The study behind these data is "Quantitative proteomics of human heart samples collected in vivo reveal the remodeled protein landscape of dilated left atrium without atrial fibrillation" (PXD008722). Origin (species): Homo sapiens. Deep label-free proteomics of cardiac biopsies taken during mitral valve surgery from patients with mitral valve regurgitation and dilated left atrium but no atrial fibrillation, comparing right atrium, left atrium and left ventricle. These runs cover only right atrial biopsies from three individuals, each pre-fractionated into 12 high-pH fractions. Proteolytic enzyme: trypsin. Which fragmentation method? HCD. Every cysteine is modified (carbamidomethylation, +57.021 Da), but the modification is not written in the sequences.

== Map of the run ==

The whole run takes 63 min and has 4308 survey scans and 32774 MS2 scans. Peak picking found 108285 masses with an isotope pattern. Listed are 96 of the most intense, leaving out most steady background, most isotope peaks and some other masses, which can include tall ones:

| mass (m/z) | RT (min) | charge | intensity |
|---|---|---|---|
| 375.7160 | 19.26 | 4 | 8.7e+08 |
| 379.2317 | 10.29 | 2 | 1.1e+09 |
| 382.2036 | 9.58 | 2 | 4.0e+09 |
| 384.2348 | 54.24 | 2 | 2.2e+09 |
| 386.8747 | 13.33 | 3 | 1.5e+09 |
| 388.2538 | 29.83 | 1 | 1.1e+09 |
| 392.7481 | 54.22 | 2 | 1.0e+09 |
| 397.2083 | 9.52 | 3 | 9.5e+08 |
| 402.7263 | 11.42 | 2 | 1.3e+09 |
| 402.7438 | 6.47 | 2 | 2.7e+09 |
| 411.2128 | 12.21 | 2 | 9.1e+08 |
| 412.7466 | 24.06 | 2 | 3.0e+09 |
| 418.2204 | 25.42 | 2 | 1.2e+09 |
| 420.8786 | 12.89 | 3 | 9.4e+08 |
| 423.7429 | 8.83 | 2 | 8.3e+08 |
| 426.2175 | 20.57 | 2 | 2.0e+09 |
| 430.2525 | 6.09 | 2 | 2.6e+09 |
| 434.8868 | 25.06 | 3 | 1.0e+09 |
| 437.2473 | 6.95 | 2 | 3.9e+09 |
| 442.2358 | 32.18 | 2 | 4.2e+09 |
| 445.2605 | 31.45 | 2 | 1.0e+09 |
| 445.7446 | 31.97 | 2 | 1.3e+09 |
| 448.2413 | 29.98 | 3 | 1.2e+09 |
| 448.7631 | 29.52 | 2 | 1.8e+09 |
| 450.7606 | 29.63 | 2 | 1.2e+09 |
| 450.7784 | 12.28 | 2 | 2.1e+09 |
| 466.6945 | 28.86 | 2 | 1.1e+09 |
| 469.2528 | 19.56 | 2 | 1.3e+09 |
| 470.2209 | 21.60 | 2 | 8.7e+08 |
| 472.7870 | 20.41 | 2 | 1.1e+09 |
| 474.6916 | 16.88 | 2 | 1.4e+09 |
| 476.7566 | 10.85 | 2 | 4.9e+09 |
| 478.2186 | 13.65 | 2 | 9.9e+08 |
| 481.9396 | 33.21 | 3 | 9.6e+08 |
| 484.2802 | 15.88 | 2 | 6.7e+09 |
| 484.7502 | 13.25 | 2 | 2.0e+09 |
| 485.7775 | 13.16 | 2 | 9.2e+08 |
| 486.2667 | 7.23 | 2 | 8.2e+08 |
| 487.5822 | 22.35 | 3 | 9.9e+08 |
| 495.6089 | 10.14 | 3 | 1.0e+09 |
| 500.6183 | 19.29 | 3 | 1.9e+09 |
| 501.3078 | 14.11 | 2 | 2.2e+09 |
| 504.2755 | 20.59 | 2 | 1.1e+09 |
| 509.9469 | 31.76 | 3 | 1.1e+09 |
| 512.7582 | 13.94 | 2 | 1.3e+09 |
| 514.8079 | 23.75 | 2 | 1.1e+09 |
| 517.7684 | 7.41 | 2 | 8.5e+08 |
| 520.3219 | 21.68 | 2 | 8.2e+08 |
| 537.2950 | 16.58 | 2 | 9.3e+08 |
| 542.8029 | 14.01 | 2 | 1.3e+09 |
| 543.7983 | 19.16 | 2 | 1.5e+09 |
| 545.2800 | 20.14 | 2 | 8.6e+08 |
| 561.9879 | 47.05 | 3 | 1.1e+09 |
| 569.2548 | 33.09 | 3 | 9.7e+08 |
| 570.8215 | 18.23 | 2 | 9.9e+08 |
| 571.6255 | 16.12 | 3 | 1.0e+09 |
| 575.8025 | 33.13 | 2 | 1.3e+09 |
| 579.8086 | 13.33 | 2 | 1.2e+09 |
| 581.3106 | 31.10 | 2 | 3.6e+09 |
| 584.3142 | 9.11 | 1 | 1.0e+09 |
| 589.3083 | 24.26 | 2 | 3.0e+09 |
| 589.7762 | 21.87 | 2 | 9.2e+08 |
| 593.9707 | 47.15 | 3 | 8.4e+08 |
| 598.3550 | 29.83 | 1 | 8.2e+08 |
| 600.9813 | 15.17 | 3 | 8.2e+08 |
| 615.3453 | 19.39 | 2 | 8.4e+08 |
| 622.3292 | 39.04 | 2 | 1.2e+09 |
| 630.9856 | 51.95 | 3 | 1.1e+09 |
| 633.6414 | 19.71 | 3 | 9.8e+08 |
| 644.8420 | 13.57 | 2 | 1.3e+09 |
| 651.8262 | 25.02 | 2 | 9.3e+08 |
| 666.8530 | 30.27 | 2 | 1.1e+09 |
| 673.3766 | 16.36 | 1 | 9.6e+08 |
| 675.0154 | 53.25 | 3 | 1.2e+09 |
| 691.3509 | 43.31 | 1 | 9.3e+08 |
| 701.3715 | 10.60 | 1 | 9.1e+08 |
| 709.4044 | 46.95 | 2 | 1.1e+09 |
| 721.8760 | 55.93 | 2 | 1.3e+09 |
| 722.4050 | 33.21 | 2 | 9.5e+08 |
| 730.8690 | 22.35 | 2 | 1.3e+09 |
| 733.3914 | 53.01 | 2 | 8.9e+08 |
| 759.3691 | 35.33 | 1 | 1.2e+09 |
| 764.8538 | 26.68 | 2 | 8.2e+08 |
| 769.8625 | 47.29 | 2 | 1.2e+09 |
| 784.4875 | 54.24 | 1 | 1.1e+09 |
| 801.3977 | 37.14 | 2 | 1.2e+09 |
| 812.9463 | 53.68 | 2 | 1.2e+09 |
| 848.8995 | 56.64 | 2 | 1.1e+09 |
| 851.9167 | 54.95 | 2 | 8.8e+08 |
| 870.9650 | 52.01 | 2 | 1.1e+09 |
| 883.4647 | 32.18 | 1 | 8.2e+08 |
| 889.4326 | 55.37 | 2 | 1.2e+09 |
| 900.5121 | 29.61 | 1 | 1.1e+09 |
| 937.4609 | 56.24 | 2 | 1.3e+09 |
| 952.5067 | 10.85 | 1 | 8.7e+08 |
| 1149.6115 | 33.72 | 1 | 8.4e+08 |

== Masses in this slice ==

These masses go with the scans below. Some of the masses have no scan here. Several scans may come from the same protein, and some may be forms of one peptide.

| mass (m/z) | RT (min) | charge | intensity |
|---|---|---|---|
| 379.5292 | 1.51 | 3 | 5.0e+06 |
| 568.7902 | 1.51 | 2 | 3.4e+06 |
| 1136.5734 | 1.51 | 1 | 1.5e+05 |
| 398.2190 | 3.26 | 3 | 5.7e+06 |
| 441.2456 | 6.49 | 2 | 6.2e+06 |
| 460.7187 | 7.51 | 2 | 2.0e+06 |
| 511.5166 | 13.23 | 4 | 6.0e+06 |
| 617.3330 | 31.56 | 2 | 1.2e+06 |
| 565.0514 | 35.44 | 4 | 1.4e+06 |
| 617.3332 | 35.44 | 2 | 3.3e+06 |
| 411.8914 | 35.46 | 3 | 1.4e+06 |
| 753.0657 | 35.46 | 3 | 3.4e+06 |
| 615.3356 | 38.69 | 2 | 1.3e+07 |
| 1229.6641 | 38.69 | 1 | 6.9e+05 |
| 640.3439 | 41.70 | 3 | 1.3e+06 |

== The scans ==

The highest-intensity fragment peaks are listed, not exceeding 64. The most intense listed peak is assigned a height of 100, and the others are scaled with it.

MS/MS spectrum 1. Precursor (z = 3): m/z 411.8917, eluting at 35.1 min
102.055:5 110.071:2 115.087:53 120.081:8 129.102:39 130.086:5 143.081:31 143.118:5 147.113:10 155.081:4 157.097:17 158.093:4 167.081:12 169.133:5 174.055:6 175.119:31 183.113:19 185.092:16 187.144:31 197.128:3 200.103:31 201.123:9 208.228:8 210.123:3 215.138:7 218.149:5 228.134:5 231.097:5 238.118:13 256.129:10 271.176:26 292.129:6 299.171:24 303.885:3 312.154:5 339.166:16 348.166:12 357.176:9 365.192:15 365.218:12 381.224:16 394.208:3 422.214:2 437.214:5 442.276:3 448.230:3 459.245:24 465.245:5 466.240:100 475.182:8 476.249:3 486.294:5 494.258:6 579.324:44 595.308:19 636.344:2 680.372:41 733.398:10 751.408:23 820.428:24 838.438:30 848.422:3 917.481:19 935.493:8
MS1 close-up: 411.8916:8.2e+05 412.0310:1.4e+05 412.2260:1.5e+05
Suggested sequence: AAGVPSATITW(kyn)R - probable
Peak assignments:
466.240	y(3)
115.087	a(2)
579.324	y(4)
680.372	y(5)
129.102	internal GV-CO
143.081	b(2)
200.103	b(3)
175.119	y(1)
187.144	internal TI-CO
838.438	y(7)
271.176	a(4)
299.171	b(4)
459.245	y(8)-H2O++
820.428	y(7)-H2O
751.408	y(6)
917.481	y(8)-H2O
157.097	internal GV
185.092	internal PS
365.192	y(2)
238.118	internal PSA-H2O
348.166	y(2)-NH3
167.081	internal PS-H2O
733.398	y(6)-H2O
256.129	internal PSA
357.176	internal PSAT
935.493	y(8)
215.138	internal TI
292.129	internal TW(kyn)
169.133	internal VP-CO
228.134	internal AGV
465.245	b(6)-H2O
158.093	y(1)-NH3
448.230	y(3)-H2O
197.128	internal VP

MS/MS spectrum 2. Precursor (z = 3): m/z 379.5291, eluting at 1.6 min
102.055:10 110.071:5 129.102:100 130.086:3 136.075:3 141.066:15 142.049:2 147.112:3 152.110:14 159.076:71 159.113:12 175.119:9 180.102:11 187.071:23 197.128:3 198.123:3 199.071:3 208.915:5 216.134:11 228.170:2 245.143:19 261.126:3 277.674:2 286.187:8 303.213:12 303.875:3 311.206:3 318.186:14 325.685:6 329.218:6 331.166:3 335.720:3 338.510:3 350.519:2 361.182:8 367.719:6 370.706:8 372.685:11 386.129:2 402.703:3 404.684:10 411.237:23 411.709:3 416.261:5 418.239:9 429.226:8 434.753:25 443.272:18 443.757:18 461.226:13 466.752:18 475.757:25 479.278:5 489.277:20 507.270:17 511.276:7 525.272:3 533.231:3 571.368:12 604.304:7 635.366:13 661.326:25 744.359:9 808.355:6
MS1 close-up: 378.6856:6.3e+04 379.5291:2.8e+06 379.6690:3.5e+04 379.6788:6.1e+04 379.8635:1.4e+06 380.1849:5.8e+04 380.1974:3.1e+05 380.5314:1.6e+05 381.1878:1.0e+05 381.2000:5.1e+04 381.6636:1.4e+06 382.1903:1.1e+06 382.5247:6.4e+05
Suggested sequence: SKIM(ox)GDADRK - confident
Peak assignments:
129.102	y(1)-H2O
661.326	y(6)
489.277	y(4)
245.143	y(4)++
152.110	y(2)++
461.226	y(8)++
303.213	y(2)
372.685	y(7)-CH4SO++
216.134	b(2)
404.684	y(7)++
744.359	y(7)-CH4SO
418.239	y(3)
286.187	y(2)-NH3
429.226	y(8)-CH4SO++
604.304	y(5)
329.218	b(3)
808.355	y(7)
525.272	y(9)++
331.166	y(6)++
198.123	b(2)-H2O
147.112	y(1)
130.086	y(1)-NH3
311.206	b(3)-H2O
350.519	y(9)+++

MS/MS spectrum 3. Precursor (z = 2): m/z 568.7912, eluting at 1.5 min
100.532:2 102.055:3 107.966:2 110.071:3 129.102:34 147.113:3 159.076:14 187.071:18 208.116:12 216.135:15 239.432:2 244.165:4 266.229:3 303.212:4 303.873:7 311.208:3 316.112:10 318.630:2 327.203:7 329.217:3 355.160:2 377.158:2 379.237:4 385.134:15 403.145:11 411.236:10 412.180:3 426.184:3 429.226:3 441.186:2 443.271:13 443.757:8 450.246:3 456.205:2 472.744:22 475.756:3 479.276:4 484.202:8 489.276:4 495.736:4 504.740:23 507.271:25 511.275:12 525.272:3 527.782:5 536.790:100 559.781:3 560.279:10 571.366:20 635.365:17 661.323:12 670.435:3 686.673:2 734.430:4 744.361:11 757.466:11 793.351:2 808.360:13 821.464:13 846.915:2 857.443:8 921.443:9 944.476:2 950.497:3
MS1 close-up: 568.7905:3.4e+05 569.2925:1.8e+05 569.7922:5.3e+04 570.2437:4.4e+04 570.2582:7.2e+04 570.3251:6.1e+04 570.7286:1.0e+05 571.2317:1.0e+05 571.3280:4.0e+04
The same neutral mass as scan 2, at another charge and at about the same time. Recurring here: scan 2's b(2), b(3), y(1), y(2), y(4), y(6), y(7) and y(9)++.
Suggested sequence: SKIM(ox)GDADRK - probable
Peak assignments:
536.790	prec-CH4SO++
129.102	y(1)-H2O
216.135	b(2)
808.360	y(7)
661.323	y(6)
744.361	y(7)-CH4SO
560.279	prec-NH3++
921.443	y(8)
857.443	y(8)-CH4SO
303.212	y(2)
489.276	y(4)
495.736	b(9)++
559.781	prec-H2O++
329.217	b(3)
525.272	y(9)++
311.208	b(3)-H2O
147.113	y(1)

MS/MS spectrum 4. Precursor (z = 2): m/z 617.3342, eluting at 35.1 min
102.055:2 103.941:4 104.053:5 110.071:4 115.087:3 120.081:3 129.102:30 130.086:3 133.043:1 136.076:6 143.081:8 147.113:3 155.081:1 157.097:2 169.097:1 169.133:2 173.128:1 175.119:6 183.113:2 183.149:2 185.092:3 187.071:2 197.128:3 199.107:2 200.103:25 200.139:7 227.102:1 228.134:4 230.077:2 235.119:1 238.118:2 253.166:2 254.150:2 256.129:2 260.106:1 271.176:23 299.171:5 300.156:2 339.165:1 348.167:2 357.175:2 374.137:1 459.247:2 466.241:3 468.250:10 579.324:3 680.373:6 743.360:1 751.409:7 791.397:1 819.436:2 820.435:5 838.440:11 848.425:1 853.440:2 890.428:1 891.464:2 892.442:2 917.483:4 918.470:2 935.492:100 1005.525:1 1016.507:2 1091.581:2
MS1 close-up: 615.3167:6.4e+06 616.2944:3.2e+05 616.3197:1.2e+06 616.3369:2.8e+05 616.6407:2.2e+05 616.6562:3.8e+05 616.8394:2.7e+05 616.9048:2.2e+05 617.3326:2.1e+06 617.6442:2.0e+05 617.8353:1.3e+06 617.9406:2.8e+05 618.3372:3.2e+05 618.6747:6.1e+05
The same neutral mass as scan 1, in a different charge state and at about the same time. The peaks in common include scan 1's b(4), y(1), y(3), y(4), y(5), y(6), y(7) and y(8).
Suggested sequence: AAGVPSATITW(kyn)R - probable
Peak assignments:
935.492	y(8)
129.102	internal GV-CO
200.103	b(3)
271.176	a(4)
838.440	y(7)
468.250	y(8)++
143.081	b(2)
751.409	y(6)
175.119	y(1)
680.373	y(5)
820.435	y(7)-H2O
299.171	b(4)
228.134	internal AGV
917.483	y(8)-H2O
115.087	a(2)
185.092	internal PS
466.241	y(3)
197.128	internal VP
579.324	y(4)
254.150	internal GVP
169.133	internal VP-CO
918.470	y(8)-NH3
157.097	internal GV
1091.581	y(10)
348.167	y(2)-NH3
357.175	internal PSAT
256.129	internal PSA
459.247	y(8)-H2O++
238.118	internal PSA-H2O

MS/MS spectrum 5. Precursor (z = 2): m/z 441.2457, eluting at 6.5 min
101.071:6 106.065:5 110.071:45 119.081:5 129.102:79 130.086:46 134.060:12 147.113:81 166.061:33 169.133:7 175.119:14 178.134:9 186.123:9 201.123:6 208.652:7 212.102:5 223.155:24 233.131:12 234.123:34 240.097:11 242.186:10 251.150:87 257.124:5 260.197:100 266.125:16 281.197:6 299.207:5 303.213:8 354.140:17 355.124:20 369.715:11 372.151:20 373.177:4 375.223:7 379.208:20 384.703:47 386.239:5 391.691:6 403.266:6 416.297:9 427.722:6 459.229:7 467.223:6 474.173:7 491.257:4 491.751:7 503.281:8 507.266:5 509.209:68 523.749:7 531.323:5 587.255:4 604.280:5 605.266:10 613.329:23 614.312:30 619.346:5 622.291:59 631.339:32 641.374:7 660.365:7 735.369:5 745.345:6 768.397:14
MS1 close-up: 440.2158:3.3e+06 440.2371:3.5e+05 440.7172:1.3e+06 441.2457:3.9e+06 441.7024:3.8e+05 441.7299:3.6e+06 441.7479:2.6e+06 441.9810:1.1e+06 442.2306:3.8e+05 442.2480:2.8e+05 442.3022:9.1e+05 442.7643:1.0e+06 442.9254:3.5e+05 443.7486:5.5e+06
Suggested sequence: LHQQDIK - confident
Peak assignments:
260.197	y(2)
251.150	b(2)
147.113	y(1)
129.102	y(1)-H2O
509.209	internal HQQD
622.291	b(5)
384.703	y(6)++
130.086	y(1)-NH3
110.071	H immonium
631.339	y(5)
614.312	y(5)-NH3
223.155	a(2)
613.329	y(5)-H2O
379.208	b(3)
372.151	internal QQD
266.125	internal HQ
768.397	y(6)
605.266	b(5)-NH3
242.186	y(2)-H2O
503.281	y(4)
375.223	y(3)
101.071	Q immonium
507.266	b(4)
604.280	b(5)-H2O
257.124	internal QQ

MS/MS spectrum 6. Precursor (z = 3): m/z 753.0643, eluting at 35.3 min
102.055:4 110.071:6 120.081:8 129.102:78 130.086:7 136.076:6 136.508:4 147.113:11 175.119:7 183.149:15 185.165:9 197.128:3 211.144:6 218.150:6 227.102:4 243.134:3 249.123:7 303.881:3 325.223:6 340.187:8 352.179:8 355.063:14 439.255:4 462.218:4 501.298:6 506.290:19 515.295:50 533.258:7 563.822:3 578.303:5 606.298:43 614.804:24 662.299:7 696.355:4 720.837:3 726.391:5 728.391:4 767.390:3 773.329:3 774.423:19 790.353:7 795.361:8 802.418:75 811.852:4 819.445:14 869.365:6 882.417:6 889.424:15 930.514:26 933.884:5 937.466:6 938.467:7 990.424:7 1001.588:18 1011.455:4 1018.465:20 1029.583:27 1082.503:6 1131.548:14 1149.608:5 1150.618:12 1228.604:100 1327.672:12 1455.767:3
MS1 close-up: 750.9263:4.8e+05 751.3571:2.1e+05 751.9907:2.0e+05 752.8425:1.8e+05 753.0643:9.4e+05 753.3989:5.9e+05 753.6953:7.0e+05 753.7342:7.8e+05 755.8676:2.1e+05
Suggested sequence: RAASGYPVKVPLEVQEADEAK - confident
Peak assignments:
1228.604	y(11)
129.102	y(1)-H2O
802.418	b(8)
515.295	b(10)++
606.298	b(6)
1029.583	b(10)
930.514	b(9)
614.804	y(11)++
1018.465	y(9)
506.290	b(10)-H2O++
774.423	a(8)
1001.588	a(10)
889.424	y(8)
183.149	internal PL-CO
1131.548	y(10)
1327.672	y(12)
147.113	y(1)
340.187	internal PLE
352.179	b(7)++
790.353	y(7)
662.299	y(6)
533.258	y(5)
130.086	y(1)-NH3
218.150	y(2)
211.144	internal PL
325.223	internal PVK
136.076	Y immonium
578.303	a(6)
462.218	y(4)
728.391	y(13)++
102.055	E immonium
696.355	internal PLEVQE
439.255	internal VPLE
197.128	internal PV
773.329	y(7)-NH3
1455.767	y(13)
563.822	b(11)++
243.134	internal LE

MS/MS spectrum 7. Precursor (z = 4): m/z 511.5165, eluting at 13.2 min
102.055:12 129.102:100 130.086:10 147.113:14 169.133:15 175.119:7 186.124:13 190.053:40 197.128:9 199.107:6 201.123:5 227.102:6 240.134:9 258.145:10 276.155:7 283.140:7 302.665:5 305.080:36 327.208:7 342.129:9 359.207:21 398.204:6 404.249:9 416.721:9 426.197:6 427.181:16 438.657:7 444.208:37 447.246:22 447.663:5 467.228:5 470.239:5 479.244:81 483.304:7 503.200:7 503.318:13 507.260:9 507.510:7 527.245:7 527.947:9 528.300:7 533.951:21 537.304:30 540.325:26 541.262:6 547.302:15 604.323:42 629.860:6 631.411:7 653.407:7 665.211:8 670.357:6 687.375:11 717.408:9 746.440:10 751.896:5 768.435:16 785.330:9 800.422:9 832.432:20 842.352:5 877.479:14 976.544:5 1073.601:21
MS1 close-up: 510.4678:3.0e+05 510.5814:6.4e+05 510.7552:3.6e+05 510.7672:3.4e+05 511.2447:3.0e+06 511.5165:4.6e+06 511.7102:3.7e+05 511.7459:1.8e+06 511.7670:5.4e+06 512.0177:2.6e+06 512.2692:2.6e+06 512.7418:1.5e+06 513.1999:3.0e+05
Suggested sequence: no confident match

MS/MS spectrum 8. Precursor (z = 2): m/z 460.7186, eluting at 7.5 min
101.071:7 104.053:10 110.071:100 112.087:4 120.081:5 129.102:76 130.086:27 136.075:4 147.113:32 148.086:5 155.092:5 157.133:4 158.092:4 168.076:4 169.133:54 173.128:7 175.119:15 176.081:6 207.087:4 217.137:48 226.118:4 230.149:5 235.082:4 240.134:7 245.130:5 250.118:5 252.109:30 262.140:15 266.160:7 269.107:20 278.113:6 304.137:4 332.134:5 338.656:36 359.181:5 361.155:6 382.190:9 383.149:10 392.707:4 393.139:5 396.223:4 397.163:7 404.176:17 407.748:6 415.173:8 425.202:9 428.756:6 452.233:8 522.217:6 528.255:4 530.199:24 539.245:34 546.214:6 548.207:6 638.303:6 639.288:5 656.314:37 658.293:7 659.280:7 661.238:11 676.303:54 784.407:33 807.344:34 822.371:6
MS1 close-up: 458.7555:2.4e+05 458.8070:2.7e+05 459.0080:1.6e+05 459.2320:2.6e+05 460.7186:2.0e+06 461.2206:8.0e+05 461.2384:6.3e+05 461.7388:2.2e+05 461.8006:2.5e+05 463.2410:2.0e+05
Suggested sequence: IMHNYDK - confident
Peak assignments:
110.071	H immonium
129.102	y(1)-H2O
676.303	y(5)
217.137	a(2)
338.656	y(5)++
539.245	y(4)
807.344	y(6)
147.113	y(1)
252.109	internal HN
130.086	y(1)-NH3
530.199	internal HNYD
269.107	internal MH
404.176	y(6)++
262.140	y(2)
383.149	internal MHN
104.053	M immonium
425.202	y(3)
382.190	b(3)
415.173	internal HNY
659.280	y(5)-NH3
658.293	y(5)-H2O
278.113	internal NY
522.217	y(4)-NH3
546.214	internal MHNY
250.118	internal NY-CO
393.139	internal NYD
245.130	b(2)
136.075	Y immonium

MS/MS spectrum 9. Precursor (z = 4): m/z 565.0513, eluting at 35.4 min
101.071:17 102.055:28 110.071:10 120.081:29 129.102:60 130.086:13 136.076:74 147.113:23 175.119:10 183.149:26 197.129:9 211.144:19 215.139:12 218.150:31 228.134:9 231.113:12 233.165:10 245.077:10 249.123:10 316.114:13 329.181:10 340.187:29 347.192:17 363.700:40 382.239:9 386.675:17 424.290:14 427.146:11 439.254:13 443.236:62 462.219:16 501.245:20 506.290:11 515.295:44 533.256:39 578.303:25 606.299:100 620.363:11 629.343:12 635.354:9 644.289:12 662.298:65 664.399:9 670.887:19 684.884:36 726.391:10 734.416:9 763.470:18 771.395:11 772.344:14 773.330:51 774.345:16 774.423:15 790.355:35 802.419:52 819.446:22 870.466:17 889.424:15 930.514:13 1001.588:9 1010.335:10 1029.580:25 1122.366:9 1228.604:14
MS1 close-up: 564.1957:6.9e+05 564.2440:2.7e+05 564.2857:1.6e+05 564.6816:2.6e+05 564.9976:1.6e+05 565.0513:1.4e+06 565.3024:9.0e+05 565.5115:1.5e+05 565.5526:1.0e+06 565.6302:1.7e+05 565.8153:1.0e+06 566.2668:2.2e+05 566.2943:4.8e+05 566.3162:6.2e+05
Same neutral mass as scan 6, in a different charge state and at about the same time. Shared peaks include scan 6's y(1), y(2), y(4), y(5), y(6), y(7), y(8) and y(11).
Suggested sequence: RAASGYPVKVPLEVQEADEAK - confident
Peak assignments:
606.299	b(6)
136.076	Y immonium
662.298	y(6)
443.236	b(5)
129.102	y(1)-H2O
802.419	b(8)
773.330	y(7)-NH3
515.295	b(10)++
533.256	y(5)
684.884	b(13)++
790.355	y(7)
218.150	y(2)
340.187	internal PLE
102.055	E immonium
183.149	internal PL-CO
578.303	a(6)
1029.580	b(10)
147.113	y(1)
211.144	internal PL
347.192	y(3)
386.675	y(7)-H2O++
101.071	Q immonium
462.219	y(4)
774.423	a(8)
889.424	y(8)
772.344	y(7)-H2O
1228.604	y(11)
424.290	internal PVKV
439.254	internal VPLE
930.514	b(9)
130.086	y(1)-NH3
316.114	internal EAD
644.289	y(6)-H2O
620.363	b(12)++
506.290	b(10)-H2O++
329.181	y(3)-H2O
245.077	internal DE
197.129	internal PV
228.134	internal VQ
734.416	b(14)++
1001.588	a(10)

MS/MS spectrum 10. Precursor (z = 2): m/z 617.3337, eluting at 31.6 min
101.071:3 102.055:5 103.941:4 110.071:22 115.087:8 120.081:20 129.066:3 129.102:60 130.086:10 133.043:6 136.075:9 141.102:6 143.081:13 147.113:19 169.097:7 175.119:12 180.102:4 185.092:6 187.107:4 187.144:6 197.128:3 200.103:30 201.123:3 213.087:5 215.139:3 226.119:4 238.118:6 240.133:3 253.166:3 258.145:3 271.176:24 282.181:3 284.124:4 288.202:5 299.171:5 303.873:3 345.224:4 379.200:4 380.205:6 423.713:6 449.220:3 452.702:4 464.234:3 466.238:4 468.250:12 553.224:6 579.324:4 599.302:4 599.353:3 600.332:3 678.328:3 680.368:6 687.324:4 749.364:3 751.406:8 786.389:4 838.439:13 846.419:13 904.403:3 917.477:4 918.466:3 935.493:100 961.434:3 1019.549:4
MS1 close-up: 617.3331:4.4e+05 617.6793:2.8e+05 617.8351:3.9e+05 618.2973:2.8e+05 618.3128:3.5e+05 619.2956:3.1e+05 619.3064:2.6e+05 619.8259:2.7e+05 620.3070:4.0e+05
Same neutral mass as scan 1, at another charge, but 4 min earlier. Recurring here: scan 1's b(4), y(1), y(3), y(4), y(5), y(6), y(7) and y(8).
Suggested sequence: AAGVPSATITW(kyn)R - probable
Peak assignments:
935.493	y(8)
200.103	b(3)
271.176	a(4)
143.081	b(2)
838.439	y(7)
175.119	y(1)
468.250	y(8)++
751.406	y(6)
115.087	a(2)
680.368	y(5)
299.171	b(4)
917.477	y(8)-H2O
579.324	y(4)
466.238	y(3)
918.466	y(8)-NH3

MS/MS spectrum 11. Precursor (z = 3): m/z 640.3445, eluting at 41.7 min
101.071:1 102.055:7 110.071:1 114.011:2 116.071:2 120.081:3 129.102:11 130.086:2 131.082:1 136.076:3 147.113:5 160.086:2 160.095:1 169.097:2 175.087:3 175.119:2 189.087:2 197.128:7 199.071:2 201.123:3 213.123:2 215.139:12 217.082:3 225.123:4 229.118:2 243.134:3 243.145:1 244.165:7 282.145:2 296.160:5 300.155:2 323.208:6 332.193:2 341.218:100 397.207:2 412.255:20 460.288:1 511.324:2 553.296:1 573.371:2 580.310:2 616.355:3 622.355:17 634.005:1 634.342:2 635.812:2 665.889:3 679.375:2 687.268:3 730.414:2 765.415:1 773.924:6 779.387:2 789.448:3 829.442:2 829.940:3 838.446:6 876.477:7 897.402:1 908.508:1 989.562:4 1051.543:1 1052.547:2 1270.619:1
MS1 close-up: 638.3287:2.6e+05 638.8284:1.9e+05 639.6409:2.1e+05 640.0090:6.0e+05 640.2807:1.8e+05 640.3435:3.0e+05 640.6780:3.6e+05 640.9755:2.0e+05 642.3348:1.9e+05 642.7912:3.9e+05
Suggested sequence: ELESEVNKLSSELKNAK at M+1 - confident
Peak assignments:
215.139	a(2)
129.102	y(1)-H2O
102.055	a(1)
876.477	y(8)
838.446	y(15)++
773.924	y(14)++
147.113	y(1)
989.562	y(9)
225.123	b(2)-H2O
201.123	y(2)-NH3
243.134	b(2)
665.889	y(12)++
616.355	y(11)++
789.448	y(7)
829.940	y(15)-NH3++
130.086	y(1)-NH3
332.193	y(3)
829.442	y(15)-H2O++
573.371	y(5)
634.342	prec-H2O+++ isotope
730.414	y(13)++
765.415	y(14)-NH3++
634.005	prec-H2O+++
460.288	y(4)

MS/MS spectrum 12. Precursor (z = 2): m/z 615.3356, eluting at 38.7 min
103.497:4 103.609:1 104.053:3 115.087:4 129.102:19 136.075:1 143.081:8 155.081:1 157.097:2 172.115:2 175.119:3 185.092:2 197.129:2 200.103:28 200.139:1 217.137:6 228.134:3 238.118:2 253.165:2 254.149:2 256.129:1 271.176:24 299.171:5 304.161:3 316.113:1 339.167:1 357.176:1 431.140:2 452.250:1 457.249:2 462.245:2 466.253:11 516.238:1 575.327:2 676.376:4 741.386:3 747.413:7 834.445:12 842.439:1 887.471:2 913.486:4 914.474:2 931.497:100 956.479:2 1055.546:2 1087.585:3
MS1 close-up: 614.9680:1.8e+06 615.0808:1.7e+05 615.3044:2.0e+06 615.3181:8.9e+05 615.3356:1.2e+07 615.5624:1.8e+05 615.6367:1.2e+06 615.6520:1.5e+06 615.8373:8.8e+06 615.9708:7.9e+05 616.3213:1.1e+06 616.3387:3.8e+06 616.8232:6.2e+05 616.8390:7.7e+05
Against scan 10, the neutral mass is about 4.00 Da lighter. Recurring here: that scan's b(2), b(3), b(4) and y(1). Moved by the same mass: that scan's y(3) to 462.245, y(4) to 575.327, y(5) to 676.376, y(6) to 747.413, y(7) to 834.445.
Suggested sequence: AAGVPSATITWR - confident
Peak assignments:
931.497	y(8)
200.103	b(3)
271.176	a(4)
129.102	internal GV-CO
834.445	y(7)
466.253	y(8)++
143.081	b(2)
747.413	y(6)
299.171	b(4)
676.376	y(5)
913.486	y(8)-H2O
115.087	a(2)
175.119	y(1)
228.134	internal AGV
1087.585	y(10)
914.474	y(8)-NH3
462.245	y(3)
185.092	internal PS
157.097	internal GV
575.327	y(4)
1055.546	b(11)
238.118	internal PSA-H2O
254.149	internal GVP
457.249	y(8)-H2O++
197.129	internal VP
357.176	internal PSAT
256.129	internal PSA
Likely interfering peptide: MLDAEDIVNTPKPDER, 3+, precursor 614.97. Ions: y(2) 304.161, y(4) 516.238, y(6) 741.386, y(7) 842.439, y(8) 956.479

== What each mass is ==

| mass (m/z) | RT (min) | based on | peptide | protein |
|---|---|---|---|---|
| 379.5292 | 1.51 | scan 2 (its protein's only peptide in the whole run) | SKIM(ox)GDADRK | EXOG (rests on one peptide) |
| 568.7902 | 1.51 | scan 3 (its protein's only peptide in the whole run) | SKIM(ox)GDADRK | EXOG (rests on one peptide) |
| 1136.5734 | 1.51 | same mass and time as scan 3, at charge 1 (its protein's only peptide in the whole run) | SKIM(ox)GDADRK | EXOG (rests on one peptide) |
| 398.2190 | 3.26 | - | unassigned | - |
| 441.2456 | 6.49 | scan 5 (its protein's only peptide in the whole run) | LHQQDIK | MTUS1 (rests on one peptide) |
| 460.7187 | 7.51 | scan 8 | IMHNYDK | PIK3R1 |
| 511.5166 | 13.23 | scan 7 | unassigned | - |
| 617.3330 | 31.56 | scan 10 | AAGVPSATITW(kyn)R | HSPG2 |
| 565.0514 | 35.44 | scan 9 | RAASGYPVKVPLEVQEADEAK | VARS1 |
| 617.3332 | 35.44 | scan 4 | AAGVPSATITW(kyn)R | HSPG2 |
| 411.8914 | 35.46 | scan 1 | AAGVPSATITW(kyn)R | HSPG2 |
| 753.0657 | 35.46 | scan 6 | RAASGYPVKVPLEVQEADEAK | VARS1 |
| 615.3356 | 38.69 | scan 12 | AAGVPSATITWR | HSPG2 |
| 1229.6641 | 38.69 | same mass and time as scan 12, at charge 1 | AAGVPSATITWR | HSPG2 |
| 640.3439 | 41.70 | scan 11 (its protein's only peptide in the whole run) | ELESEVNKLSSELKNAK at M+1 | FGL2 (rests on one peptide) |